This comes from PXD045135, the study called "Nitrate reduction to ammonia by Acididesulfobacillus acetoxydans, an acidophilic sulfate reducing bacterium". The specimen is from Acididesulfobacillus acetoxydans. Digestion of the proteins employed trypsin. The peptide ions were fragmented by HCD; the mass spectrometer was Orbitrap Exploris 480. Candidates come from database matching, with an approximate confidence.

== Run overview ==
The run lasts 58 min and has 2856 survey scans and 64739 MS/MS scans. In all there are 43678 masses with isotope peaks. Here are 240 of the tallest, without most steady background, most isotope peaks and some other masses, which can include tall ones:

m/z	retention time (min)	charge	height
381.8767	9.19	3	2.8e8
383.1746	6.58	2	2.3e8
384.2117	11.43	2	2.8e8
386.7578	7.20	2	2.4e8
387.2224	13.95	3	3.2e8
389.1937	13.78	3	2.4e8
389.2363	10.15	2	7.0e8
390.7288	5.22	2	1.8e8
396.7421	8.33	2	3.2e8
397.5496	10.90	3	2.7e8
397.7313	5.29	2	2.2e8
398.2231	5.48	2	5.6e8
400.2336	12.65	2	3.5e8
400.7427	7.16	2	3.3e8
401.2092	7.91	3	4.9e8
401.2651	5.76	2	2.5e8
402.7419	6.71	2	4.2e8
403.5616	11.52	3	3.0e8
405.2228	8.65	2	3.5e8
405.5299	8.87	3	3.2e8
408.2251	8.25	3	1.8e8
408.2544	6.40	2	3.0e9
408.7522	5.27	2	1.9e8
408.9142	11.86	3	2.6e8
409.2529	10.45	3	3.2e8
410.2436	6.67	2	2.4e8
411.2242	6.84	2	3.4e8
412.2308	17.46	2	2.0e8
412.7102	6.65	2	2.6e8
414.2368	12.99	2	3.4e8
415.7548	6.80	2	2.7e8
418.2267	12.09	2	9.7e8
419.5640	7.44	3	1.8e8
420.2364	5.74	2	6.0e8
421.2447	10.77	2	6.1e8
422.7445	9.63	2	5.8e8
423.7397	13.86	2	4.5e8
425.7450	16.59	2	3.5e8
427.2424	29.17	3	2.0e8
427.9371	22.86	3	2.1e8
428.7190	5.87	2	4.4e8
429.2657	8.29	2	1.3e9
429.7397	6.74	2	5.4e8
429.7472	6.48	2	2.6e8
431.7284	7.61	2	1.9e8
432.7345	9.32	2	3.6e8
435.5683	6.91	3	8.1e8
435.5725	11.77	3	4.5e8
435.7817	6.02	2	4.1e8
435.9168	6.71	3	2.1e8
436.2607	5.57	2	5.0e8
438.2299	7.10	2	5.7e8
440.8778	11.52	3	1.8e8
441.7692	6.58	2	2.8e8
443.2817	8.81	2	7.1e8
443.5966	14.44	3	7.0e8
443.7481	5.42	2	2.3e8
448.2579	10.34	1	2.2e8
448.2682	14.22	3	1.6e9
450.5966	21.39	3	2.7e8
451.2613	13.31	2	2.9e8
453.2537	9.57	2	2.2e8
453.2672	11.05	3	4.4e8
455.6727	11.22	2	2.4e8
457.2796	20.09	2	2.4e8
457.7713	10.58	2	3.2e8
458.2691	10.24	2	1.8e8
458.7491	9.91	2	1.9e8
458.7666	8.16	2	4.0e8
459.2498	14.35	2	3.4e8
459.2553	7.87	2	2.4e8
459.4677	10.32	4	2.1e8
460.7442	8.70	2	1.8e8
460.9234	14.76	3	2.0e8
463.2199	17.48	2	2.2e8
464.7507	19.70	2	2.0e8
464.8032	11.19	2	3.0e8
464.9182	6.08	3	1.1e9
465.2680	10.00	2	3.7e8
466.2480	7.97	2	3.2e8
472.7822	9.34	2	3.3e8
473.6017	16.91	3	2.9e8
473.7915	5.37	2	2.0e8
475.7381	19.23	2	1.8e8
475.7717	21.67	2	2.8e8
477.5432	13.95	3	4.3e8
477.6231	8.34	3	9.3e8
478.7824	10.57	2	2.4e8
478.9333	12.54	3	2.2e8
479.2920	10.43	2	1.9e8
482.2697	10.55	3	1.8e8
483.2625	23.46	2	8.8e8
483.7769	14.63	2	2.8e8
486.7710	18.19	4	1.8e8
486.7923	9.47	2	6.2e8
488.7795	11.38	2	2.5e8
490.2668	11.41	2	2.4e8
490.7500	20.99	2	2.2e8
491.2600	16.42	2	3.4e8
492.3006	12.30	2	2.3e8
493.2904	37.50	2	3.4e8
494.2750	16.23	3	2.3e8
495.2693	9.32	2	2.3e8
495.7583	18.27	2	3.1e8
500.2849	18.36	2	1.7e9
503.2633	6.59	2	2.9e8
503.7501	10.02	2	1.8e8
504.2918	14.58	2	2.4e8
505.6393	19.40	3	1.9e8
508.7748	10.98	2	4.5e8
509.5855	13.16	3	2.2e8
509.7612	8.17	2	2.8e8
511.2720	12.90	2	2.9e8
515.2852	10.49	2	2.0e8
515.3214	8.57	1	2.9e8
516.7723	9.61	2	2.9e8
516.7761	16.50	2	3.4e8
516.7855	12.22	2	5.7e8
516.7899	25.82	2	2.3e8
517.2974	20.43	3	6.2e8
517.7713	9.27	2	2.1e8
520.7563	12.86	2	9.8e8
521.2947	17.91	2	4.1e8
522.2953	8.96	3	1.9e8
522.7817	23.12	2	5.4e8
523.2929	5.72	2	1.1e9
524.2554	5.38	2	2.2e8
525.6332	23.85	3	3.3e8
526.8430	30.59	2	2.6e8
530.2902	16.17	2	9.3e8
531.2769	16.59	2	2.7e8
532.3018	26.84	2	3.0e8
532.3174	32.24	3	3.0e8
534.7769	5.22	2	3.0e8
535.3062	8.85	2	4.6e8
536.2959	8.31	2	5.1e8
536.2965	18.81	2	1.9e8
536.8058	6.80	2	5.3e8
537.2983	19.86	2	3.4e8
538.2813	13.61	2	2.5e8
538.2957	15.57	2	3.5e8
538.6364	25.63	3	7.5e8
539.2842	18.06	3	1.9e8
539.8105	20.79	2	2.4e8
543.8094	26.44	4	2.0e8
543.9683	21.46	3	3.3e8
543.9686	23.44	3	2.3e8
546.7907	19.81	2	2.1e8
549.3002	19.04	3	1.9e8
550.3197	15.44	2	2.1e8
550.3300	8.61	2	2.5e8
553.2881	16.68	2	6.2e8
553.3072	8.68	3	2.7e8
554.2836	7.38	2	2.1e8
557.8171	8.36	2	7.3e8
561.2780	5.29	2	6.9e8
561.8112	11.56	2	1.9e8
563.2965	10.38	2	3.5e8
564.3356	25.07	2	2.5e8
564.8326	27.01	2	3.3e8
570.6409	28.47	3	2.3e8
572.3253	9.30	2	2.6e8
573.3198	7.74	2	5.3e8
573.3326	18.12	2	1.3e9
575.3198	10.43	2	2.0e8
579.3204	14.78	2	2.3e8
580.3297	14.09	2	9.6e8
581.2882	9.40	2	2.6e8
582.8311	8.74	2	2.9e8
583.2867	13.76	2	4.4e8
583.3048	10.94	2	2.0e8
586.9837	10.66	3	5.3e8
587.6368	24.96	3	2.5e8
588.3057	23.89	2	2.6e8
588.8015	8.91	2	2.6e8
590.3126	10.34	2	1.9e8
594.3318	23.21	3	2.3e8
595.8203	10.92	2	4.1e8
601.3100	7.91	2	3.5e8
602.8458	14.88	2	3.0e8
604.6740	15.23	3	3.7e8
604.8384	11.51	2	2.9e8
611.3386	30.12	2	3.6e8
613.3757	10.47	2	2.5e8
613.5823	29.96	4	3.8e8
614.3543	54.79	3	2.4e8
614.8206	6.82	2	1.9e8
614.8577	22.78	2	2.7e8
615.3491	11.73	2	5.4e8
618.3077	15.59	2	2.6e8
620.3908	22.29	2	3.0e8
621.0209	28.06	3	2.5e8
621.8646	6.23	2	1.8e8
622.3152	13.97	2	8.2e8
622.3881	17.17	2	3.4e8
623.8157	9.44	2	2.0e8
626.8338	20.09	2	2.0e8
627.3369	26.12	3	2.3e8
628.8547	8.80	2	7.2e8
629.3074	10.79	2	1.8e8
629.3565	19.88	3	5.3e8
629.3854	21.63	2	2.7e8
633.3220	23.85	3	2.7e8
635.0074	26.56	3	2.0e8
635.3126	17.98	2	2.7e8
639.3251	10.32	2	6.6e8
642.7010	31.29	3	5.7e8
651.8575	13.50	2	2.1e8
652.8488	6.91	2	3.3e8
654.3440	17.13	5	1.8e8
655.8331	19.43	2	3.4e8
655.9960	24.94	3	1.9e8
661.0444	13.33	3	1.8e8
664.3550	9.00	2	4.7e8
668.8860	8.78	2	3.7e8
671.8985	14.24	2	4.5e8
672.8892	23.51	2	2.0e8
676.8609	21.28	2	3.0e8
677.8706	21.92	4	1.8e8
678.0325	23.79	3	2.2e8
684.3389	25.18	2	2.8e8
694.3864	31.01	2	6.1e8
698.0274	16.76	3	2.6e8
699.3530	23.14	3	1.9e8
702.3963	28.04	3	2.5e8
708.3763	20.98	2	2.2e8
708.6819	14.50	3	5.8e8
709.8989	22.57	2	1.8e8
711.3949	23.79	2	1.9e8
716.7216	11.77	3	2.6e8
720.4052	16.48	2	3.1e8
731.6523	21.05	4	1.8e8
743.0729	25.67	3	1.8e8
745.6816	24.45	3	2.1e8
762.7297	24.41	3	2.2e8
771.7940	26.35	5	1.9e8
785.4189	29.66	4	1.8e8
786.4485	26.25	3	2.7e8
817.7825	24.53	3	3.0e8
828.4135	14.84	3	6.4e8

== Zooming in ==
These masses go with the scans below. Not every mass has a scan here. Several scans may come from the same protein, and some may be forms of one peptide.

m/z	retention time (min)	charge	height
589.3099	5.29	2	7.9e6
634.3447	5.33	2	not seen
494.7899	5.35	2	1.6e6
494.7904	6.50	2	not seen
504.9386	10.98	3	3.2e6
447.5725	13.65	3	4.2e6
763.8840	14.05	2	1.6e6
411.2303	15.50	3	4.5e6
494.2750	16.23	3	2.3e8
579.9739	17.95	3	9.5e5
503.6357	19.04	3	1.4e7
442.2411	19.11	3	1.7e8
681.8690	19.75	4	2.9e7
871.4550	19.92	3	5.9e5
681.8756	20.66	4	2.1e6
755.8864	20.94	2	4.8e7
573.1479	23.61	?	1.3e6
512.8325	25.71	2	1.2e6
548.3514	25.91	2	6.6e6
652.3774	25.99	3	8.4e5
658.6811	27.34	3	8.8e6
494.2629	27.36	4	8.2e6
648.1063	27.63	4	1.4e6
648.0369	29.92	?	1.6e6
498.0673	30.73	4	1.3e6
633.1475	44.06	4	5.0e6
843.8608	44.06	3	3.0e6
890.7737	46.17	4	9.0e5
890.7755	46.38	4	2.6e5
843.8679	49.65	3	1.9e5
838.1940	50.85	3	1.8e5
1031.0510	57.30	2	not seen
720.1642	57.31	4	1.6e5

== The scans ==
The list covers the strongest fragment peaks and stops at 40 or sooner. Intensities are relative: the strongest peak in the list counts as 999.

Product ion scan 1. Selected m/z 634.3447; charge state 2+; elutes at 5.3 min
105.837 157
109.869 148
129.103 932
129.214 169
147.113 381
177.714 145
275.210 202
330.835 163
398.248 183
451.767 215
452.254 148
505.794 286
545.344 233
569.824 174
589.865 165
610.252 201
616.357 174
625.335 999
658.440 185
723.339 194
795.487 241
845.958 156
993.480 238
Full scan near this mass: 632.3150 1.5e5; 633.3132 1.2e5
Ion assignments: 147.113 -> y1 +K | 275.210 -> y2 +K | 545.344 -> y6 | 795.487 -> y8 +HL | 398.248 -> y8++ | 505.794 -> y10++ +SQ | 569.824 -> y12++ +GA | 723.339 -> b7 | 993.480 -> b11 | 129.103 -> y1-H2O | 625.335 -> prec-H2O++
Interpretation: EGASQHLAAGAKK (confidence 99%)
Source protein: Glyceraldehyde-3-phosphate dehydrogenase (DEACI_2591, A0A8S0X5T8)

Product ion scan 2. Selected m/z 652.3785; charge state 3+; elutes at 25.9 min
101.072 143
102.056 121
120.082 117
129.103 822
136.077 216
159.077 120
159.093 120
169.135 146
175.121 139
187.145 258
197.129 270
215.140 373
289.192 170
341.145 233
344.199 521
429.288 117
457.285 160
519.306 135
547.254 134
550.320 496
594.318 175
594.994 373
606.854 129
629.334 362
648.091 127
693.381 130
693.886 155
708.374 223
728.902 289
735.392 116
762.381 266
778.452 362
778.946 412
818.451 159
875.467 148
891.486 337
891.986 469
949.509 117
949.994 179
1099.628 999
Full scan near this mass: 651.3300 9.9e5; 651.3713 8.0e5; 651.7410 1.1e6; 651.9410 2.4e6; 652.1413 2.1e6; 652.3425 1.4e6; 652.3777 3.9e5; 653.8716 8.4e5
Ion assignments: 175.121 -> y1 +R | 818.451 -> y8 | 1099.628 -> y11 +PLA | 550.320 -> y11++ | 606.854 -> y12++ +I | 778.452 -> y15++ +PVF | 215.140 -> b2 +LT | 197.129 -> b2-H2O | 187.145 -> a2 | 344.199 -> internal PVF | 457.285 -> internal PVFI | 101.072 -> immonium Q | 120.082 -> immonium F | 778.946 -> y15++ 13C
Interpretation: LTGQPVFIPLASTAAKQGR (confidence 90%)
Source protein: Coenzyme A disulfide reductase (DEACI_2851, A0A8S0W420)

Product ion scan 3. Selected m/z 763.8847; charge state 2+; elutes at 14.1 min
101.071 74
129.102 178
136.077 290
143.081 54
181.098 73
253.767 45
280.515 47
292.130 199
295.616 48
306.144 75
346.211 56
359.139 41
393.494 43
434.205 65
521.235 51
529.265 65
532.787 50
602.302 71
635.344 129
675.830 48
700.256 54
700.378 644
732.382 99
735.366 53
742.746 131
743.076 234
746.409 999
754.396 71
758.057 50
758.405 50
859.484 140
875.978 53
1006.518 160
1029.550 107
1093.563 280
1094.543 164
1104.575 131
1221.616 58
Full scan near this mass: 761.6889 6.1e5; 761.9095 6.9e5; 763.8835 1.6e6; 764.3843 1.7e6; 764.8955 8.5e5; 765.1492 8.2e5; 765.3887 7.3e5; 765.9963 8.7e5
Ion assignments: 346.211 -> y4 | 746.409 -> y8 | 859.484 -> y9 +I | 1006.518 -> y10 +M[+15.9949] | 1093.563 -> y11 +S | 1221.616 -> y12 +Q | 143.081 -> b2 +AA | 306.144 -> b3 +Y | 434.205 -> b4 +Q | 521.235 -> b5 +S | 129.102 -> y1-H2O | 602.302 -> y12-H2O++ | 292.130 -> internal YQ | 529.265 -> internal PTTTGA | 101.071 -> immonium Q | 136.077 -> immonium Y
Interpretation: AAYQSM[+15.9949]IPTTTGAAK (confidence 99%)
Source protein: Glyceraldehyde-3-phosphate dehydrogenase (DEACI_2591, A0A8S0X5T8)

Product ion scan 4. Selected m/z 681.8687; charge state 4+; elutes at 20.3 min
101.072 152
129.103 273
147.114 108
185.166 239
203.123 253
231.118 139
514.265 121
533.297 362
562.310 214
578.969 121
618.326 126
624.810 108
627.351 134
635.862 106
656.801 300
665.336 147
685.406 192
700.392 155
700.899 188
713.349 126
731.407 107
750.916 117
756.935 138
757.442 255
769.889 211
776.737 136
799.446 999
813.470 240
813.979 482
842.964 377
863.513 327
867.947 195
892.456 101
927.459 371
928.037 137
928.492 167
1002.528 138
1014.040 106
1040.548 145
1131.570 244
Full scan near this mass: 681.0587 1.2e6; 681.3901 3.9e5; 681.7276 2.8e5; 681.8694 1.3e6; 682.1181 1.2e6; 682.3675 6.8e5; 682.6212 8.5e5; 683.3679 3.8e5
Ion assignments: 147.114 -> y1 +K | 635.862 -> y12++ | 685.406 -> y13++ +V | 750.916 -> y14++ +M | 799.446 -> y15++ +P | 533.297 -> y15+++ | 842.964 -> y16++ +S | 562.310 -> y16+++ | 1014.040 -> y20++ | 514.265 -> b5 | 627.351 -> b6 +L | 927.459 -> b10 | 1040.548 -> b11 +L | 129.103 -> y1-H2O | 101.072 -> immonium Q
Interpretation: KAGEQLADGGLSPMVGRDEKGPTAVLK (confidence 90%)
Source protein: Formate C-acetyltransferase (DEACI_0759, A0A8S0W6S0)
Likely interfering peptide: MVEGDVISQEVR (2+, m/z 681.34): 231.118 -> b2 | 618.326 -> y5 | 731.407 -> y6 | 1002.528 -> y9 | 1131.570 -> y10

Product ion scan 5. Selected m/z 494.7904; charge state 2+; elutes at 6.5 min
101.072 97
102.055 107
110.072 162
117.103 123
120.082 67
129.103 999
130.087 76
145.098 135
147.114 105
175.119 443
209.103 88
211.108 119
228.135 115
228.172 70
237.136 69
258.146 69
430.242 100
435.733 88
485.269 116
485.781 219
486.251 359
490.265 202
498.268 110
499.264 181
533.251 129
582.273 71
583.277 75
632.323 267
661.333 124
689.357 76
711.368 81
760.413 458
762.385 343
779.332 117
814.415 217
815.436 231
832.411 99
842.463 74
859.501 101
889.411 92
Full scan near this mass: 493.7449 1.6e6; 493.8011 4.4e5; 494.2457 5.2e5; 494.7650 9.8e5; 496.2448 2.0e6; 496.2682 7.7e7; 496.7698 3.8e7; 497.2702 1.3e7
Ion assignments: 147.114 -> y1 +K | 258.146 -> b2 +KE | 486.251 -> b4 +EV | 842.463 -> b7 +DKI | 129.103 -> y1-H2O | 130.087 -> y1-NH3 | 583.277 -> b5-H2O | 711.368 -> b6-H2O | 485.781 -> prec-H2O++ | 102.055 -> immonium E
Interpretation: KEEVDKIK (confidence 85%) / something else (confidence 15%)
Source protein: Stage 0 sporulation protein A homolog (DEACI_0904, A0A8S0WEL8)

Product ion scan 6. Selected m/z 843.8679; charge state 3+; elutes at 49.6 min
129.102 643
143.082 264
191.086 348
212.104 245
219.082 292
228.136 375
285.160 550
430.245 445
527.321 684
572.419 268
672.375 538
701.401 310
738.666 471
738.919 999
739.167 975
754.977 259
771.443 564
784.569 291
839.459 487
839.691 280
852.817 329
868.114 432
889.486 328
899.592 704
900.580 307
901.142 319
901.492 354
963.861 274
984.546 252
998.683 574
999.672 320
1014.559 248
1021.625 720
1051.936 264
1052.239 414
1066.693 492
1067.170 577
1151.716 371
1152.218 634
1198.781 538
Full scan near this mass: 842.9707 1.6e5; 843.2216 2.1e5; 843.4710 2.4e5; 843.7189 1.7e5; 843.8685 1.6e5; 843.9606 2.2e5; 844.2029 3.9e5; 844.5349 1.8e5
Ion assignments: 572.419 -> y5 | 784.569 -> y7 +LV | 899.592 -> y8 +D | 1198.781 -> y11 +SLV | 754.977 -> y14++ +PNV | 1151.716 -> y22++ | 228.136 -> b2 +LN | 285.160 -> b3 +G | 1021.625 -> b10 | 129.102 -> y1-H2O | 701.401 -> b14-NH3++ | 1152.218 -> y22++ 13C
Interpretation: LNGLAVRVPTPNVSLVDLVAILKK (confidence 90%)
Source protein: Glyceraldehyde-3-phosphate dehydrogenase (DEACI_2591, A0A8S0X5T8)

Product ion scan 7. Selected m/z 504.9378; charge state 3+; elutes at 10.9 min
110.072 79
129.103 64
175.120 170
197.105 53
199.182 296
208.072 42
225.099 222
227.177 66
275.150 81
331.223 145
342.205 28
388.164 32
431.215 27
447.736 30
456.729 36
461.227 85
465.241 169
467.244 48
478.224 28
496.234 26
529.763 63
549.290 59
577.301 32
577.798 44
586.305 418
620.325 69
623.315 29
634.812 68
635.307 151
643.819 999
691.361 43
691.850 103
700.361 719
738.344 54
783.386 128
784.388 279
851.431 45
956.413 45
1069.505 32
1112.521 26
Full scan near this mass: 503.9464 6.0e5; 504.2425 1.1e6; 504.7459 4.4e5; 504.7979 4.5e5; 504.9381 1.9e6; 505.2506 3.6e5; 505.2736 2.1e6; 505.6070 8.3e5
Ion assignments: 175.120 -> y1 +R | 331.223 -> y2 +R | 549.290 -> y3 +W[+31.9898] | 275.150 -> y3++ | 465.241 -> y6++ +HKD | 529.763 -> y7++ +E | 586.305 -> y8++ +L | 643.819 -> y9++ +D | 700.361 -> y10++ +L | 467.244 -> y10+++ | 227.177 -> b2 +IL | 342.205 -> b3 +D | 456.729 -> y6-NH3++ | 577.301 -> y8-H2O++ | 577.798 -> y8-NH3++ | 634.812 -> y9-H2O++ | 635.307 -> y9-NH3++ | 691.361 -> y10-H2O++ | 691.850 -> y10-NH3++ | 199.182 -> a2 | 110.072 -> immonium H
Interpretation: ILDLEHKDW[+31.9898]RR (confidence 90%)
Source protein: Glyceraldehyde-3-phosphate dehydrogenase (DEACI_2591, A0A8S0X5T8)

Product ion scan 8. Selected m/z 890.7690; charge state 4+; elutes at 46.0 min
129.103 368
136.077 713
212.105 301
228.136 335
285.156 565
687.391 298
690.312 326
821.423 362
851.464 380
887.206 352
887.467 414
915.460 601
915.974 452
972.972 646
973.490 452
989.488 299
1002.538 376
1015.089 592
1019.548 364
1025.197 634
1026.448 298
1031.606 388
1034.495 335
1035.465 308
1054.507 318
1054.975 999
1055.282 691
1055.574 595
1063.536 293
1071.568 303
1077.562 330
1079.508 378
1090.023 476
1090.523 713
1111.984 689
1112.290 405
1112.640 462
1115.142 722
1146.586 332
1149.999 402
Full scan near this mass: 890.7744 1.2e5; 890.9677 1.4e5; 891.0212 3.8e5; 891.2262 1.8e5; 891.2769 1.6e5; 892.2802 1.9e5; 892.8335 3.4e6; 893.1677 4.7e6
Ion assignments: 1115.142 -> y21++ | 228.136 -> b2 +LN | 285.156 -> b3 +G | 1015.089 -> b20++ | 129.103 -> y1-H2O
Interpretation: LNGLAVRVPTPNVSLVDLVAILKKSTTAEEVNAK (confidence 60%) / something else (confidence 40%)
Source protein: Glyceraldehyde-3-phosphate dehydrogenase (DEACI_2591, A0A8S0X5T8), if the peptide is right

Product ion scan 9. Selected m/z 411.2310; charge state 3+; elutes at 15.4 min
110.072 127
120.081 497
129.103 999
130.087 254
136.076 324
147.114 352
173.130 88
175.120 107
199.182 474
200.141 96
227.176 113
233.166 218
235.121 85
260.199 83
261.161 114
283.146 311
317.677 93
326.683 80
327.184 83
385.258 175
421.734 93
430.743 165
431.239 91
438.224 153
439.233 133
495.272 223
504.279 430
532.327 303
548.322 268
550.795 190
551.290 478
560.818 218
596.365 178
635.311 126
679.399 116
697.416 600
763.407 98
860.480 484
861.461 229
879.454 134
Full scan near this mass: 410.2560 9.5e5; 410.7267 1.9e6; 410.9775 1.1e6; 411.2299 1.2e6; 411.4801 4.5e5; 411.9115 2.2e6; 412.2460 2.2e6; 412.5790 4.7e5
Ion assignments: 147.114 -> y1 +K | 260.199 -> y2 +L | 635.311 -> y5 +DEM | 763.407 -> y6 +K | 129.103 -> y1-H2O | 130.087 -> y1-NH3 | 550.795 -> y9-H2O++ | 551.290 -> y9-NH3++
Interpretation: IQNLKDEMLK (confidence 90%)
Source protein: Formate C-acetyltransferase (DEACI_0759, A0A8S0W6S0)

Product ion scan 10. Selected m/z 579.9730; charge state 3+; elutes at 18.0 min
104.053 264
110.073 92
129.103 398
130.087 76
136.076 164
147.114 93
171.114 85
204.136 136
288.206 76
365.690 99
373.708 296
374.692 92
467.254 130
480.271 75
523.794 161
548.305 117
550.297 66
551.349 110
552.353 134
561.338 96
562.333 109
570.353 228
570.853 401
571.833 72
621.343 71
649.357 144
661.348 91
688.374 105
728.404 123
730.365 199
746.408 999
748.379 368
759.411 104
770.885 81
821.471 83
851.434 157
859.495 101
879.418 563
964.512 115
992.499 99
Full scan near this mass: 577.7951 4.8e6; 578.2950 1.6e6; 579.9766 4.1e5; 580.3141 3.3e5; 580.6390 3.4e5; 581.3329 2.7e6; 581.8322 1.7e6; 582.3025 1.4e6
Ion assignments: 147.114 -> y1 +K | 548.305 -> y6 | 649.357 -> y7 +T | 746.408 -> y8 +P | 373.708 -> y8++ | 859.495 -> y9 +I | 661.348 -> b6 | 748.379 -> b7 +S | 374.692 -> b7++ | 879.418 -> b8 +M | 992.499 -> b9 +I | 129.103 -> y1-H2O | 130.087 -> y1-NH3 | 728.404 -> y8-H2O | 730.365 -> b7-H2O | 365.690 -> b7-H2O++ | 964.512 -> a9 | 104.053 -> immonium M | 136.076 -> immonium Y
Interpretation: ARAAYQSMIPTTTGAAK (confidence 90%)
Source protein: Glyceraldehyde-3-phosphate dehydrogenase (DEACI_2591, A0A8S0X5T8)

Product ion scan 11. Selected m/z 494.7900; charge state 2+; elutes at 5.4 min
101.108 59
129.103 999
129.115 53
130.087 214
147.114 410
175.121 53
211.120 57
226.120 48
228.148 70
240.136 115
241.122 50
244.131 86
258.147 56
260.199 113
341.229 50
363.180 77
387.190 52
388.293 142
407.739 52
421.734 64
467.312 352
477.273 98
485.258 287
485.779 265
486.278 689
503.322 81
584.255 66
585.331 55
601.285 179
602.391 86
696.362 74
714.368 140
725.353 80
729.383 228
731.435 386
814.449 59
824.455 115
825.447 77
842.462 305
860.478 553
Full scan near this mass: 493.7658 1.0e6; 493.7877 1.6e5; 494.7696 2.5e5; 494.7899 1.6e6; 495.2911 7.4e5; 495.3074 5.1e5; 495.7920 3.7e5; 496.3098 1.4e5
The same precursor as scan 5. Recurring here: scan 5's b2, b7 and y1.
Ion assignments: 147.114 -> y1 +K | 260.199 -> y2 +I | 388.293 -> y3 +K | 503.322 -> y4 +D | 602.391 -> y5 +V | 731.435 -> y6 +E | 860.478 -> y7 +E | 258.147 -> b2 +KE | 387.190 -> b3 +E | 601.285 -> b5 +VD | 729.383 -> b6 +K | 842.462 -> b7 +I | 421.734 -> b7++ | 129.103 -> y1-H2O | 130.087 -> y1-NH3 | 240.136 -> b2-H2O | 241.122 -> b2-NH3 | 584.255 -> b5-NH3 | 824.455 -> b7-H2O | 825.447 -> b7-NH3 | 101.108 -> a1 | 486.278 -> prec-NH3++ | 244.131 -> internal DK
Interpretation: KEEVDKIK (confidence 99%)
Source protein: Stage 0 sporulation protein A homolog (DEACI_0904, A0A8S0WEL8)

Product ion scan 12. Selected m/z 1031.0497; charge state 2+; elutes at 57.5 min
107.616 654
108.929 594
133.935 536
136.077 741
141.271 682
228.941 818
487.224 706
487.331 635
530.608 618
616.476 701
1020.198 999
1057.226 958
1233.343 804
Ion assignments: 487.331 -> y4
Interpretation: MVSERIQNLKDEMLKAR (confidence 50%) / something else (confidence 50%)
Source protein: Formate C-acetyltransferase (DEACI_0759, A0A8S0W6S0), if the peptide is right

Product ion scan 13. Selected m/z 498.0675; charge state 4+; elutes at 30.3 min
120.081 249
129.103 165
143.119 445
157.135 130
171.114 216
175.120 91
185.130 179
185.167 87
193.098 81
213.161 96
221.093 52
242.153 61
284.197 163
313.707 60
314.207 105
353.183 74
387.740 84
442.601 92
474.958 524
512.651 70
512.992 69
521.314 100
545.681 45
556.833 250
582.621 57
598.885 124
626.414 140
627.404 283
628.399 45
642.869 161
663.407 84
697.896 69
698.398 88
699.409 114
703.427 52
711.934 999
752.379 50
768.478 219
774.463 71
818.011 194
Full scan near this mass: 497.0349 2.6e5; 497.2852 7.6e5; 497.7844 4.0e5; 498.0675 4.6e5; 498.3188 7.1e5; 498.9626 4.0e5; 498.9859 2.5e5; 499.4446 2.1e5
Ion assignments: 175.120 -> y1 +R | 598.885 -> y11++ | 663.407 -> y12++ +E | 711.934 -> y13++ +P | 474.958 -> y13+++ | 768.478 -> y14++ +L | 512.651 -> y14+++ | 818.011 -> y15++ +V | 545.681 -> y15+++ | 171.114 -> b2 +AV | 242.153 -> b3 +A | 703.427 -> y13-NH3++ | 143.119 -> a2 | 157.135 -> internal AL-CO | 185.130 -> internal AL | 185.167 -> internal LV-CO | 213.161 -> internal LV | 284.197 -> internal VAL
Interpretation: AVALVLPELKGRLNGLAVR (confidence 90%)
Source protein: Glyceraldehyde-3-phosphate dehydrogenase (DEACI_2591, A0A8S0X5T8)

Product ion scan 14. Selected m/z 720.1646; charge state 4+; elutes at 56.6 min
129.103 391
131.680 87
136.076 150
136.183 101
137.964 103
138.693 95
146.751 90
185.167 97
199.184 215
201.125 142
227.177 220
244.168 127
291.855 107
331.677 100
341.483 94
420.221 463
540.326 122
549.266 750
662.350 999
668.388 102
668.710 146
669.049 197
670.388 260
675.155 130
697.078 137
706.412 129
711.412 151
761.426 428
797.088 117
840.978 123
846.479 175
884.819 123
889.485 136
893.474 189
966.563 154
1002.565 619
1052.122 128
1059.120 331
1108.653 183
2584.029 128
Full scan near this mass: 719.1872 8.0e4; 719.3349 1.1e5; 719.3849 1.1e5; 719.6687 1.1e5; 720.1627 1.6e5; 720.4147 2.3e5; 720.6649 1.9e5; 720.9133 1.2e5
Ion assignments: 420.221 -> y4 | 549.266 -> y5 +E | 662.350 -> y6 +I | 331.677 -> y6++ | 761.426 -> y7 +V | 227.177 -> b2 +IL | 670.388 -> b6 | 966.563 -> b9 +PAK | 540.326 -> b10++ +L | 1002.565 -> b18++ | 668.710 -> b18+++ | 1059.120 -> b19++ +I | 706.412 -> b19+++ | 1108.653 -> b20++ +V | 199.184 -> a2 | 669.049 -> b18+++ 13C
Interpretation: ILAEKDPAKLPWKELGVDIVIESTGR (confidence 90%)
Source protein: Glyceraldehyde-3-phosphate dehydrogenase (DEACI_2591, A0A8S0X5T8)

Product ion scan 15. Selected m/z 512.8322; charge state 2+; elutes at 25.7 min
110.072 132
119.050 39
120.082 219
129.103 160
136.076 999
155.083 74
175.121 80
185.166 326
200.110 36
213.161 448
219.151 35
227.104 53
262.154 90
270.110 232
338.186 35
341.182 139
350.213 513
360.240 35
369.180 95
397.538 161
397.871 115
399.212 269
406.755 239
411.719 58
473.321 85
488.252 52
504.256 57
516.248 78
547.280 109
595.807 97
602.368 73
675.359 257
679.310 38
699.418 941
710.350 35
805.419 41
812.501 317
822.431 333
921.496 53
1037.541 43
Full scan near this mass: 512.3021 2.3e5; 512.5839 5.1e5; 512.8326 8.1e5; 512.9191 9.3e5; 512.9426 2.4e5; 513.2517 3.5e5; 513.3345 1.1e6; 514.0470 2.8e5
Ion assignments: 175.121 -> y1 +R | 360.240 -> y3 +KG | 473.321 -> y4 +L | 602.368 -> y5 +E | 699.418 -> y6 +P | 350.213 -> y6++ | 812.501 -> y7 +L | 406.755 -> y7++ | 213.161 -> b2 +LV | 185.166 -> a2 | 227.104 -> internal PE
Interpretation: LVLPELKGR (confidence 99%)
Source protein: Glyceraldehyde-3-phosphate dehydrogenase (DEACI_2591, A0A8S0X5T8)

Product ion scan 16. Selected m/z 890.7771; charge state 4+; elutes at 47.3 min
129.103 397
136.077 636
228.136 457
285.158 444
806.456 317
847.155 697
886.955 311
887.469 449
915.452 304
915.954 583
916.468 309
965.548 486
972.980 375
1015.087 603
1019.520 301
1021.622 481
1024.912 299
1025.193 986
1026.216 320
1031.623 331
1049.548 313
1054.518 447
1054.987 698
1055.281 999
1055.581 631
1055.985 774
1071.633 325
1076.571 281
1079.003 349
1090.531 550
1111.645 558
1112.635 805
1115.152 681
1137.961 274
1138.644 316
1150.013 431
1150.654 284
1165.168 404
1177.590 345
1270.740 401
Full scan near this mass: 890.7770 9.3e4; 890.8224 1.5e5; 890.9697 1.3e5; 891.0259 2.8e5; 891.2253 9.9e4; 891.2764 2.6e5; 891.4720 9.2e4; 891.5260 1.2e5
Compared with scan 6, this peptide measures about 1030.50 Da heavier. The peaks in common include scan 6's b2, b3 and b10.
Ion assignments: 1177.590 -> y11 | 965.548 -> y18++ | 1115.152 -> y21++ +SLV | 847.155 -> y24+++ +PNV | 1111.645 -> y32+++ | 228.136 -> b2 +LN | 285.158 -> b3 +G | 1021.622 -> b10 | 1015.087 -> b20++ | 1071.633 -> b21++ +I | 1138.644 -> b33+++ | 129.103 -> y1-H2O
Interpretation: LNGLAVRVPTPNVSLVDLVAILKKSTTAEEVNAK (confidence 90%)
Source protein: Glyceraldehyde-3-phosphate dehydrogenase (DEACI_2591, A0A8S0X5T8)

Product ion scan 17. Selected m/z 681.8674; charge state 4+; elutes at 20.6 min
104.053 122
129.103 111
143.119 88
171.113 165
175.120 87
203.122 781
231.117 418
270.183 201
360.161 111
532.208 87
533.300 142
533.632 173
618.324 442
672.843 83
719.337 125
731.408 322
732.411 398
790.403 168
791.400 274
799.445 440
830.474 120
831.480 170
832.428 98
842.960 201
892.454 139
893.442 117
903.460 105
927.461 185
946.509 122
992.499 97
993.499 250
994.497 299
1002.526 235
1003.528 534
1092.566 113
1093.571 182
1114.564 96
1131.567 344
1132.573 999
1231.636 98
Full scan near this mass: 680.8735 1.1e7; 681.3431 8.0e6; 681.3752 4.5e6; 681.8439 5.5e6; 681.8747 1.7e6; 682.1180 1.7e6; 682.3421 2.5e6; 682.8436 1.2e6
Same precursor as scan 4 and at about the same time. The peaks in common include scan 4's b10, y15++, y15+++ and y16++.
Ion assignments: 799.445 -> y15++ | 533.300 -> y15+++ | 842.960 -> y16++ +S | 927.461 -> b10 | 129.103 -> y1-H2O | 104.053 -> immonium M | 533.632 -> y15+++ 13C
Interpretation: KAGEQLADGGLSPMVGRDEKGPTAVLK (confidence 60%) / something else (confidence 40%)
Source protein: Formate C-acetyltransferase (DEACI_0759, A0A8S0W6S0), if the peptide is right
Likely interfering peptide: MVEGDVISQEVR (2+, m/z 681.34): 175.120 -> y1 | 231.117 -> b2 | 360.161 -> b3 | 532.208 -> b5 | 618.324 -> y5 | 731.408 -> y6 | 830.474 -> y7 | 1002.526 -> y9 | 1131.567 -> y10

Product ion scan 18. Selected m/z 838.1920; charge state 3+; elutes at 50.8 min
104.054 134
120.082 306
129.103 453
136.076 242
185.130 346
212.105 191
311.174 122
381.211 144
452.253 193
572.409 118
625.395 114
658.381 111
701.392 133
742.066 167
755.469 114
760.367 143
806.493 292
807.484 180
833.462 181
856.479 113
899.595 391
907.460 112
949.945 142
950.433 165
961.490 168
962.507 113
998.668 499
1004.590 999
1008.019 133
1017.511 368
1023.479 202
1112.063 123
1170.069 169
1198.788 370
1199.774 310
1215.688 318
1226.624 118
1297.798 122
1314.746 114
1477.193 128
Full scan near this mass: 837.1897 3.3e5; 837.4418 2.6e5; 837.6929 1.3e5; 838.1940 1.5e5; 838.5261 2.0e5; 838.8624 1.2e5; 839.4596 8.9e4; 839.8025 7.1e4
Ion assignments: 572.409 -> y5 | 899.595 -> y8 +DLV | 998.668 -> y9 +V | 1198.788 -> y11 +SL | 381.211 -> b4 | 452.253 -> b5 +A | 806.493 -> b8 +VRV | 1004.590 -> b10 +PT | 1215.688 -> b12 +PN | 1314.746 -> b13 +V | 701.392 -> b14++ +S | 807.484 -> b16++ +LV | 129.103 -> y1-H2O | 856.479 -> b17-NH3++ | 185.130 -> internal LA | 212.105 -> internal PN | 311.174 -> internal PNV
Interpretation: LN[-17.0265]GLAVRVPTPNVSLVDLVAILKK (confidence 35%) / something else (confidence 65%)
Source protein: Glyceraldehyde-3-phosphate dehydrogenase (DEACI_2591, A0A8S0X5T8), if the peptide is right

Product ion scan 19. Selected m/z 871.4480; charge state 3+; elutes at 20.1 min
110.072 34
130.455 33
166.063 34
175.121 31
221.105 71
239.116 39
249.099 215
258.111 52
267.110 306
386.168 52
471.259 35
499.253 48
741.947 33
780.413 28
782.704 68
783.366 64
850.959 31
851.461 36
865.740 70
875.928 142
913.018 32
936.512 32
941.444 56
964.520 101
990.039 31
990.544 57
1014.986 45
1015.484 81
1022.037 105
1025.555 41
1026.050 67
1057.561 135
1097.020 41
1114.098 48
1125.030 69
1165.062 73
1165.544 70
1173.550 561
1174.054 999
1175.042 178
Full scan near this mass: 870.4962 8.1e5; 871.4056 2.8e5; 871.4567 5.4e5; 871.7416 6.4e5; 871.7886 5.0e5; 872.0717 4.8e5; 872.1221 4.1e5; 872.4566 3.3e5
Ion assignments: 850.959 -> y16++ | 964.520 -> y19++ +GGL | 1022.037 -> y20++ +D | 1057.561 -> y21++ +A | 1114.098 -> y22++ +L | 258.111 -> b3 +AGE | 386.168 -> b4 +Q | 499.253 -> b5 +L | 990.039 -> y20-CH4SO++ | 1025.555 -> y21-CH4SO++ | 471.259 -> a5 | 851.461 -> y16++ 13C | 990.544 -> y20-CH4SO++ 13C | 1026.050 -> y21-CH4SO++ 13C
Interpretation: AGEQLADGGLSPM[+15.9949]VGRDEKGPTAVLK (confidence 60%) / something else (confidence 40%)
Source protein: Formate C-acetyltransferase (DEACI_0759, A0A8S0W6S0), if the peptide is right

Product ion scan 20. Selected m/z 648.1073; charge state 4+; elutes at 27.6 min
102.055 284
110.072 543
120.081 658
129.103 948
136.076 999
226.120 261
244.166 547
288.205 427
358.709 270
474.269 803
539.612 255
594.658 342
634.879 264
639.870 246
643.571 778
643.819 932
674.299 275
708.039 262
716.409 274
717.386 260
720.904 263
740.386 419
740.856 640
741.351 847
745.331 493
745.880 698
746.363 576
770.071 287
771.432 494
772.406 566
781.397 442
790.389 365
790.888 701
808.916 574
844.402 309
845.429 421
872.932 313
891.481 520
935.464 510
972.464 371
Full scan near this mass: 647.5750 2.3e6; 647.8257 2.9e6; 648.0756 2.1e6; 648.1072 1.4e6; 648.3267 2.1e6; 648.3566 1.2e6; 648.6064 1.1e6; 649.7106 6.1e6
Ion assignments: 244.166 -> y2 +PK | 720.904 -> y13++ | 771.432 -> y14++ +T | 772.406 -> b7 | 935.464 -> b8 +Y | 129.103 -> y1-H2O | 110.072 -> immonium H | 120.081 -> immonium F | 136.076 -> immonium Y
Interpretation: SVSRLDNYLTSNGSLLNVKFHPK (confidence 60%) / something else (confidence 40%)
Source protein: Formate C-acetyltransferase (DEACI_0759, A0A8S0W6S0), if the peptide is right
Likely interfering peptide: RAGEMEAVQHLEEVYENKGEIR (4+, m/z 647.57): 288.205 -> y2 | 474.269 -> y4 | 674.299 -> b6 | 716.409 -> y6 | 745.331 -> b7 | 844.402 -> b8 | 972.464 -> b9

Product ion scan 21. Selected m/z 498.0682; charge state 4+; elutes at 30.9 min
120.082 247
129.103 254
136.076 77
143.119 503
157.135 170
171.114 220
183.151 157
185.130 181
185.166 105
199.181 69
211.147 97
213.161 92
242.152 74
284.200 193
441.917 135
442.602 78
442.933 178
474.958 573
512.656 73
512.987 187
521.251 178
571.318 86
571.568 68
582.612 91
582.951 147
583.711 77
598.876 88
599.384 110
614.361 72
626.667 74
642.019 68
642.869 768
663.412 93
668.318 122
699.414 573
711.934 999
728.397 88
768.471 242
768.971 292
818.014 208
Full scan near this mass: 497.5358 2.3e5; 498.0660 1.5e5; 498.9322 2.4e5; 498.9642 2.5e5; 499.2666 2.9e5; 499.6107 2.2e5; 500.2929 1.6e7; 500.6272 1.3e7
Same precursor as scan 13. Recurring here: that scan's b3, y11++, y12++, y13++, y13+++, y14++, y14+++ and y15++.
Ion assignments: 598.876 -> y11++ | 663.412 -> y12++ +E | 442.602 -> y12+++ | 711.934 -> y13++ +P | 474.958 -> y13+++ | 768.471 -> y14++ +L | 512.656 -> y14+++ | 818.014 -> y15++ +V | 171.114 -> b2 +AV | 242.152 -> b3 +A | 143.119 -> a2 | 284.200 -> internal VAL | 768.971 -> y14++ 13C
Interpretation: AVALVLPELKGRLNGLAVR (confidence 90%)
Source protein: Glyceraldehyde-3-phosphate dehydrogenase (DEACI_2591, A0A8S0X5T8)

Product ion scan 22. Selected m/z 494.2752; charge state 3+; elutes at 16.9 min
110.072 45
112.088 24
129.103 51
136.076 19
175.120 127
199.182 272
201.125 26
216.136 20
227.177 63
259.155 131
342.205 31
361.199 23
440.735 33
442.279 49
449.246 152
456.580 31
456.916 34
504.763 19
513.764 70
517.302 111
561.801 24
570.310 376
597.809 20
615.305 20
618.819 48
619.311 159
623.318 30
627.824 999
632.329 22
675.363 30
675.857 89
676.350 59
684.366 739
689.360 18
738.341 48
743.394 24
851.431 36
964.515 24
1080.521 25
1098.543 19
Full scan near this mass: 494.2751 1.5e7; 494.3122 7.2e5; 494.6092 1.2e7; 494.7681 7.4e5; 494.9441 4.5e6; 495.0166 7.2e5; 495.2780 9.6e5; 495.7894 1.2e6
Relative to scan 7, this peptide measures about 31.99 Da lighter. Recurring here: that scan's b2, b3 and y1. Shifted by that mass, divided by the ion's charge: that scan's y3 to 517.302, y3++ to 259.155, y6++ to 449.246, y7++ to 513.764, y8++ to 570.310.
Ion assignments: 175.120 -> y1 +R | 517.302 -> y3 +WR | 259.155 -> y3++ | 632.329 -> y4 +D | 449.246 -> y6++ +HK | 513.764 -> y7++ +E | 570.310 -> y8++ +L | 627.824 -> y9++ +D | 684.366 -> y10++ +L | 456.580 -> y10+++ | 227.177 -> b2 +IL | 342.205 -> b3 +D | 361.199 -> b6++ +LEH | 964.515 -> b8 +KD | 615.305 -> y4-NH3 | 743.394 -> y5-NH3 | 440.735 -> y6-NH3++ | 504.763 -> y7-H2O++ | 561.801 -> y8-NH3++ | 618.819 -> y9-H2O++ | 619.311 -> y9-NH3++ | 675.363 -> y10-H2O++ | 675.857 -> y10-NH3++ | 199.182 -> a2 | 110.072 -> immonium H | 112.088 -> immonium R-NH3 | 456.916 -> y10+++ 13C
Interpretation: ILDLEHKDWRR (confidence 99%)
Source protein: Glyceraldehyde-3-phosphate dehydrogenase (DEACI_2591, A0A8S0X5T8)

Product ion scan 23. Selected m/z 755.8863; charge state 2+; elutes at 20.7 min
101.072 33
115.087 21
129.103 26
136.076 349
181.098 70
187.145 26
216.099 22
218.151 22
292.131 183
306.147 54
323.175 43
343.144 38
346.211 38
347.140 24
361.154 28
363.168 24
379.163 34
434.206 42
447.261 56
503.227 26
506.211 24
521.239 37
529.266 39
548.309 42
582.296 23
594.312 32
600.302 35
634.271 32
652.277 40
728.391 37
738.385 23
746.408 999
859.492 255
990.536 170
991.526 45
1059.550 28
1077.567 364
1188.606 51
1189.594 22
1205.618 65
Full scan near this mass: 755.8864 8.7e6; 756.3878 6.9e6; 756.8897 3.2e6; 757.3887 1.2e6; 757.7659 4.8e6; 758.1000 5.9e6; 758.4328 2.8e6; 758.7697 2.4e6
Compared with scan 3, this peptide measures about 16.00 Da lighter. Shared peaks include scan 3's b3, b4, b5, y4, y8 and y9. Shifted by that mass: scan 3's y10 to 990.536, y11 to 1077.567, y12 to 1205.618.
Ion assignments: 218.151 -> y2 +AK | 346.211 -> y4 +GA | 447.261 -> y5 +T | 548.309 -> y6 +T | 746.408 -> y8 +PT | 859.492 -> y9 +I | 990.536 -> y10 +M | 1077.567 -> y11 +S | 1205.618 -> y12 +Q | 306.147 -> b3 +AAY | 434.206 -> b4 +Q | 521.239 -> b5 +S | 652.277 -> b6 +M | 129.103 -> y1-H2O | 728.391 -> y8-H2O | 1059.550 -> y11-H2O | 1188.606 -> y12-NH3 | 594.312 -> y12-H2O++ | 503.227 -> b5-H2O | 634.271 -> b6-H2O | 115.087 -> a2 | 216.099 -> internal QS | 292.131 -> internal YQ | 347.140 -> internal QSM | 361.154 -> internal YQS-H2O | 363.168 -> internal AYQ | 379.163 -> internal YQS | 529.266 -> internal PTTTGA | 101.072 -> immonium Q | 136.076 -> immonium Y
Interpretation: AAYQSMIPTTTGAAK (confidence 99%)
Source protein: Glyceraldehyde-3-phosphate dehydrogenase (DEACI_2591, A0A8S0X5T8)

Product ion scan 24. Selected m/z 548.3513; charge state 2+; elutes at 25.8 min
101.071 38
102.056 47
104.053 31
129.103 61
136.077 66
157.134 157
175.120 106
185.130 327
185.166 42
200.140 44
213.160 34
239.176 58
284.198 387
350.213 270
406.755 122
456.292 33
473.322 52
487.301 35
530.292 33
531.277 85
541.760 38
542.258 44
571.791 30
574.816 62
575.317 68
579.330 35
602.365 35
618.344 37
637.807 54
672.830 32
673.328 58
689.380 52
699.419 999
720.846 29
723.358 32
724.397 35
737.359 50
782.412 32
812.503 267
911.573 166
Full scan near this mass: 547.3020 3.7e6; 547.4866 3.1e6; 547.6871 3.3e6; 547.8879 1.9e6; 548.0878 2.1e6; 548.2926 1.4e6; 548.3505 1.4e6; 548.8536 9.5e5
Relative to scan 15, this peptide measures about 71.04 Da heavier. Recurring here: scan 15's y1, y4, y5, y6, y6++, y7 and y7++. Shifted by that mass: that scan's b2 to 284.198 (b3 here).
Ion assignments: 175.120 -> y1 +R | 473.322 -> y4 +LKG | 602.365 -> y5 +E | 699.419 -> y6 +P | 350.213 -> y6++ | 812.503 -> y7 +L | 406.755 -> y7++ | 911.573 -> y8 +V | 456.292 -> y8++ | 185.130 -> b2 +AL | 284.198 -> b3 +V | 157.134 -> a2 | 185.166 -> internal LV-CO | 213.160 -> internal LV | 102.056 -> immonium E
Interpretation: ALVLPELKGR (confidence 99%)
Source protein: Glyceraldehyde-3-phosphate dehydrogenase (DEACI_2591, A0A8S0X5T8)

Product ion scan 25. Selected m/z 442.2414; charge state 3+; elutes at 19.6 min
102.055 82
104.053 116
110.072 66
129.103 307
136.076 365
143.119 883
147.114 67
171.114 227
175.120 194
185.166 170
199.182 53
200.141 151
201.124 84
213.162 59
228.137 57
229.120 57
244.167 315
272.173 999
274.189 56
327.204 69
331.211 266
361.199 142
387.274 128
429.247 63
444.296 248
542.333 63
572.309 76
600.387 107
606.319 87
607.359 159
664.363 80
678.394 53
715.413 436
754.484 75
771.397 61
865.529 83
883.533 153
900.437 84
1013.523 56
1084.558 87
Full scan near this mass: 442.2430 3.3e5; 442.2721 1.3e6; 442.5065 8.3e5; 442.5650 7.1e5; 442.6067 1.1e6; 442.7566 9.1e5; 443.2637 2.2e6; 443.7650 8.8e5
Compared with scan 22, the neutral mass is about 156.10 Da lighter. Recurring here: scan 22's y1. Shifted by that mass, divided by the ion's charge: that scan's y3 to 361.199 (y2 here), y10++ to 606.319 (y9++ here).
Ion assignments: 175.120 -> y1 +R | 361.199 -> y2 +W | 606.319 -> y9++ | 199.182 -> a2 | 102.055 -> immonium E | 110.072 -> immonium H
Interpretation: ILDLEHKDWR (confidence 90%)
Source protein: Glyceraldehyde-3-phosphate dehydrogenase (DEACI_2591, A0A8S0X5T8)
Likely interfering peptide: MKEMQAYIGVR (3+, m/z 442.56): 274.189 -> y2 | 331.211 -> y3 | 444.296 -> y4 | 607.359 -> y5 | 678.394 -> y6

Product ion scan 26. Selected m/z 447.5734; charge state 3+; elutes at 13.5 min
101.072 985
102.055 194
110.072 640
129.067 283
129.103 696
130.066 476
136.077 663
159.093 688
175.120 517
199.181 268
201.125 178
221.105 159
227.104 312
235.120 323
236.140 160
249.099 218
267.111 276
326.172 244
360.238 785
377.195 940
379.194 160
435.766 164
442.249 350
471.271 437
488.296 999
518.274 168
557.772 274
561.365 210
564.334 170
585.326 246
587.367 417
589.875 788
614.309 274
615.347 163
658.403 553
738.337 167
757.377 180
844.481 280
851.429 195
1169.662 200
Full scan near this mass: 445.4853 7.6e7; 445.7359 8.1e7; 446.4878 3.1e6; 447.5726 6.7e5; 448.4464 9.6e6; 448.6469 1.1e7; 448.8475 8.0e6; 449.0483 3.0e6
Compared with scan 25, this peptide measures about 16.00 Da heavier. Recurring here: that scan's y1. Shifted by that mass, divided by the ion's charge: that scan's y2 to 377.195, y9++ to 614.309.
Ion assignments: 175.120 -> y1 +R | 377.195 -> y2 +W[+15.9949] | 757.377 -> y5 +HKD | 379.194 -> y5++ | 557.772 -> y8++ +DLE | 614.309 -> y9++ +L | 199.181 -> a2 | 102.055 -> immonium E | 110.072 -> immonium H | 159.093 -> immonium W
Interpretation: ILDLEHKDW[+15.9949]R (confidence 90%)
Source protein: Glyceraldehyde-3-phosphate dehydrogenase (DEACI_2591, A0A8S0X5T8)

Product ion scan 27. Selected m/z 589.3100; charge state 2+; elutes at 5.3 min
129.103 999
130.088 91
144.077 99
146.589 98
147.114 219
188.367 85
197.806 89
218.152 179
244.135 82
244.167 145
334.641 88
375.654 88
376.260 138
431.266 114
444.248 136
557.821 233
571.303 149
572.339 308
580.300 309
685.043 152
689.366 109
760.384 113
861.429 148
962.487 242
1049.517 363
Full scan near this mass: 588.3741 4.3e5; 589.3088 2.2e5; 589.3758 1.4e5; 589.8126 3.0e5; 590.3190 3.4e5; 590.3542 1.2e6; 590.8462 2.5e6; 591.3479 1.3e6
Ion assignments: 147.114 -> y1 +K | 218.152 -> y2 +A | 431.266 -> y4 +VN | 760.384 -> y7 +AEE | 861.429 -> y8 +T | 962.487 -> y9 +T | 1049.517 -> y10 +S | 129.103 -> y1-H2O | 130.088 -> y1-NH3 | 580.300 -> prec-H2O++
Interpretation: KSTTAEEVNAK (confidence 99%)
Source protein: Glyceraldehyde-3-phosphate dehydrogenase (DEACI_2591, A0A8S0X5T8)

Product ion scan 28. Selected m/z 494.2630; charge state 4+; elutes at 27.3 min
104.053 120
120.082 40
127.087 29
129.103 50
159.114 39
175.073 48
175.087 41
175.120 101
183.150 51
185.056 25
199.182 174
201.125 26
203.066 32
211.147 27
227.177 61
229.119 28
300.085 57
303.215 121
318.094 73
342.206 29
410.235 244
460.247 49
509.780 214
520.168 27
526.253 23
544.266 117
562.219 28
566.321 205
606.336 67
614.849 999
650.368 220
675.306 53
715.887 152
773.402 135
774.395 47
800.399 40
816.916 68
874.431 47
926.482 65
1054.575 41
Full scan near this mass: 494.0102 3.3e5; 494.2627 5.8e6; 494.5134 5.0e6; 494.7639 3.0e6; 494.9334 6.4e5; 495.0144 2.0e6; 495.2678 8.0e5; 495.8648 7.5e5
Ion assignments: 175.120 -> y1 +R | 303.215 -> y2 +K | 460.247 -> y7++ | 509.780 -> y8++ +V | 566.321 -> y9++ +L | 614.849 -> y10++ +P | 410.235 -> y10+++ | 650.368 -> y11++ +A | 715.887 -> y12++ +M | 773.402 -> y13++ +D | 816.916 -> y14++ +S | 874.431 -> y15++ +D | 227.177 -> b2 +LL | 342.206 -> b3 +D | 544.266 -> b5 +SD | 675.306 -> b6 +M | 606.336 -> y10-NH3++ | 526.253 -> b5-H2O | 199.182 -> a2 | 175.073 -> internal DS-CO | 183.150 -> internal PL-CO | 185.056 -> internal DS-H2O | 201.125 -> internal LD-CO | 203.066 -> internal DS | 211.147 -> internal PL | 229.119 -> internal LD | 300.085 -> internal DSD-H2O | 318.094 -> internal DSD | 104.053 -> immonium M
Interpretation: LLDSDMAPLVAREMEKR (confidence 99%)
Source protein: Coenzyme A disulfide reductase (DEACI_2851, A0A8S0W420)

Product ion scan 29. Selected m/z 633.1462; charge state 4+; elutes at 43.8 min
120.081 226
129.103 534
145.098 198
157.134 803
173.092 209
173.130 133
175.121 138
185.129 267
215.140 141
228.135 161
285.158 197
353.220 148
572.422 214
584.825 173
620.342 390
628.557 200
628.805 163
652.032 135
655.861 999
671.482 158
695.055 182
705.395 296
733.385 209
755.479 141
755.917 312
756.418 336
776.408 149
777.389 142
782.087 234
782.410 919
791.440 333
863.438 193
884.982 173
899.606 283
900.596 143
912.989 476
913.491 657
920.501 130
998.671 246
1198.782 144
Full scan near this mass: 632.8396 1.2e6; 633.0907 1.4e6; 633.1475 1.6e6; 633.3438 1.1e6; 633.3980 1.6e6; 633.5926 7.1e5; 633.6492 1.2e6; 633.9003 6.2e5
Same neutral mass as scan 6, in a different charge state, but 6 min earlier. Shared peaks include that scan's b2, b3, y5, y8 and y11.
Ion assignments: 572.422 -> y5 | 671.482 -> y6 +V | 899.606 -> y8 +DL | 998.671 -> y9 +V | 1198.782 -> y11 +SL | 228.135 -> b2 +LN | 285.158 -> b3 +G | 129.103 -> y1-H2O
Interpretation: LNGLAVRVPTPNVSLVDLVAILKK (confidence 90%)
Source protein: Glyceraldehyde-3-phosphate dehydrogenase (DEACI_2591, A0A8S0X5T8)

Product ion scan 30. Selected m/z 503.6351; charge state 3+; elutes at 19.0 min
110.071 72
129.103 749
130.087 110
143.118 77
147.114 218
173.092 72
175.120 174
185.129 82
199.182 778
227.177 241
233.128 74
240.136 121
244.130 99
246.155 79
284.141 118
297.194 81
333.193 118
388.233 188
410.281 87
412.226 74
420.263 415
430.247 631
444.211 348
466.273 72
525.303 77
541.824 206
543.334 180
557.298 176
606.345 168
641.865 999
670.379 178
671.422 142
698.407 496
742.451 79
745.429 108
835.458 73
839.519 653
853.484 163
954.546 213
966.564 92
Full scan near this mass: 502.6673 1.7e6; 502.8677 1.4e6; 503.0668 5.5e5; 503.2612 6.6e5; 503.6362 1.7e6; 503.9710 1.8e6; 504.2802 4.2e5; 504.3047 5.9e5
Compared with scan 14, this peptide measures about 1368.75 Da lighter. Shared peaks include scan 14's b2, b6 and b9.
Ion assignments: 147.114 -> y1 +K | 333.193 -> y2 +W | 430.247 -> y3 +P | 543.334 -> y4 +L | 671.422 -> y5 +K | 839.519 -> y7 +PA | 420.263 -> y7++ | 954.546 -> y8 +D | 541.824 -> y9++ +K | 606.345 -> y10++ +E | 641.865 -> y11++ +A | 698.407 -> y12++ +L | 227.177 -> b2 +IL | 670.379 -> b6 | 966.564 -> b9 +PAK | 129.103 -> y1-H2O | 130.087 -> y1-NH3 | 199.182 -> a2 | 185.129 -> internal LA | 244.130 -> internal KD | 284.141 -> internal PW | 297.194 -> internal PAK | 410.281 -> internal PAKL | 444.211 -> internal AEKD
Interpretation: ILAEKDPAKLPWK (confidence 99%)
Source protein: Glyceraldehyde-3-phosphate dehydrogenase (DEACI_2591, A0A8S0X5T8)

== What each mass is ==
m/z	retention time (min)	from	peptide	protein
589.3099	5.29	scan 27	KSTTAEEVNAK	Glyceraldehyde-3-phosphate dehydrogenase (A0A8S0X5T8)
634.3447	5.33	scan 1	EGASQHLAAGAKK	Glyceraldehyde-3-phosphate dehydrogenase (A0A8S0X5T8)
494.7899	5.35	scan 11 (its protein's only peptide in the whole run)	KEEVDKIK	Stage 0 sporulation protein A homolog (A0A8S0WEL8) (rests on one peptide)
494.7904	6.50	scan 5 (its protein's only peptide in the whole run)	KEEVDKIK	Stage 0 sporulation protein A homolog (A0A8S0WEL8) (rests on one peptide)
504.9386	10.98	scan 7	ILDLEHKDW[+31.9898]RR	Glyceraldehyde-3-phosphate dehydrogenase (A0A8S0X5T8)
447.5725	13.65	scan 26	ILDLEHKDW[+15.9949]R	Glyceraldehyde-3-phosphate dehydrogenase (A0A8S0X5T8)
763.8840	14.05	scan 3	AAYQSM[+15.9949]IPTTTGAAK	Glyceraldehyde-3-phosphate dehydrogenase (A0A8S0X5T8)
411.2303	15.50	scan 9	IQNLKDEMLK	Formate C-acetyltransferase (A0A8S0W6S0)
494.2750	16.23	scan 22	ILDLEHKDWRR	Glyceraldehyde-3-phosphate dehydrogenase (A0A8S0X5T8)
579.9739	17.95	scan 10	ARAAYQSMIPTTTGAAK	Glyceraldehyde-3-phosphate dehydrogenase (A0A8S0X5T8)
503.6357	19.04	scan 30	ILAEKDPAKLPWK	Glyceraldehyde-3-phosphate dehydrogenase (A0A8S0X5T8)
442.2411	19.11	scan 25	ILDLEHKDWR	Glyceraldehyde-3-phosphate dehydrogenase (A0A8S0X5T8)
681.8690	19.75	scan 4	KAGEQLADGGLSPMVGRDEKGPTAVLK	Formate C-acetyltransferase (A0A8S0W6S0)
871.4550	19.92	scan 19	AGEQLADGGLSPM[+15.9949]VGRDEKGPTAVLK (uncertain)	Formate C-acetyltransferase (A0A8S0W6S0), if the peptide is right
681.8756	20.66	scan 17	KAGEQLADGGLSPMVGRDEKGPTAVLK (uncertain)	Formate C-acetyltransferase (A0A8S0W6S0), if the peptide is right
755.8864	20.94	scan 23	AAYQSMIPTTTGAAK	Glyceraldehyde-3-phosphate dehydrogenase (A0A8S0X5T8)
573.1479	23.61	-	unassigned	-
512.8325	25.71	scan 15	LVLPELKGR	Glyceraldehyde-3-phosphate dehydrogenase (A0A8S0X5T8)
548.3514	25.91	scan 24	ALVLPELKGR	Glyceraldehyde-3-phosphate dehydrogenase (A0A8S0X5T8)
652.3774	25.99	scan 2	LTGQPVFIPLASTAAKQGR	Coenzyme A disulfide reductase (A0A8S0W420)
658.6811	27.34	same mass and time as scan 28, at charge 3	LLDSDMAPLVAREMEKR	Coenzyme A disulfide reductase (A0A8S0W420)
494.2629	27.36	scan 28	LLDSDMAPLVAREMEKR	Coenzyme A disulfide reductase (A0A8S0W420)
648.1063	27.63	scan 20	SVSRLDNYLTSNGSLLNVKFHPK (uncertain)	Formate C-acetyltransferase (A0A8S0W6S0), if the peptide is right
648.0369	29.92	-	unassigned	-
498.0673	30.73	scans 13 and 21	AVALVLPELKGRLNGLAVR	Glyceraldehyde-3-phosphate dehydrogenase (A0A8S0X5T8)
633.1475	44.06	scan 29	LNGLAVRVPTPNVSLVDLVAILKK	Glyceraldehyde-3-phosphate dehydrogenase (A0A8S0X5T8)
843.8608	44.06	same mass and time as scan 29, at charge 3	LNGLAVRVPTPNVSLVDLVAILKK	Glyceraldehyde-3-phosphate dehydrogenase (A0A8S0X5T8)
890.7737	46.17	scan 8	LNGLAVRVPTPNVSLVDLVAILKKSTTAEEVNAK (uncertain)	Glyceraldehyde-3-phosphate dehydrogenase (A0A8S0X5T8), if the peptide is right
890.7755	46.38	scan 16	LNGLAVRVPTPNVSLVDLVAILKKSTTAEEVNAK	Glyceraldehyde-3-phosphate dehydrogenase (A0A8S0X5T8)
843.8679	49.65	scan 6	LNGLAVRVPTPNVSLVDLVAILKK	Glyceraldehyde-3-phosphate dehydrogenase (A0A8S0X5T8)
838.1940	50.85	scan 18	LN[-17.0265]GLAVRVPTPNVSLVDLVAILKK (only a guess)	Glyceraldehyde-3-phosphate dehydrogenase (A0A8S0X5T8), if the peptide is right
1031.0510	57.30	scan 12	MVSERIQNLKDEMLKAR (uncertain)	Formate C-acetyltransferase (A0A8S0W6S0), if the peptide is right
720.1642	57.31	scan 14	ILAEKDPAKLPWKELGVDIVIESTGR	Glyceraldehyde-3-phosphate dehydrogenase (A0A8S0X5T8)

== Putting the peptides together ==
- Scans 1, 3, 6, 7, 10, 13, 14, 15, 16, 21, 22, 23, 24, 25, 26, 27, 29 and 30: 13 peptides of Glyceraldehyde-3-phosphate dehydrogenase (DEACI_2591, A0A8S0X5T8). These scans cover residues 75-100, 105-117 and 188-261 of its 336 residues. Scans 8 and 18 may belong here too.
- Scans 2 and 28: 2 peptides of Coenzyme A disulfide reductase (DEACI_2851, A0A8S0W420). These scans cover residues 195-211 and 299-317 of its 559 residues.
- Scans 4 and 9: 2 peptides of Formate C-acetyltransferase (DEACI_0759, A0A8S0W6S0). These scans cover residues 6-15 and 637-663 of its 765 residues. Scans 12, 17, 19 and 20 may belong here too.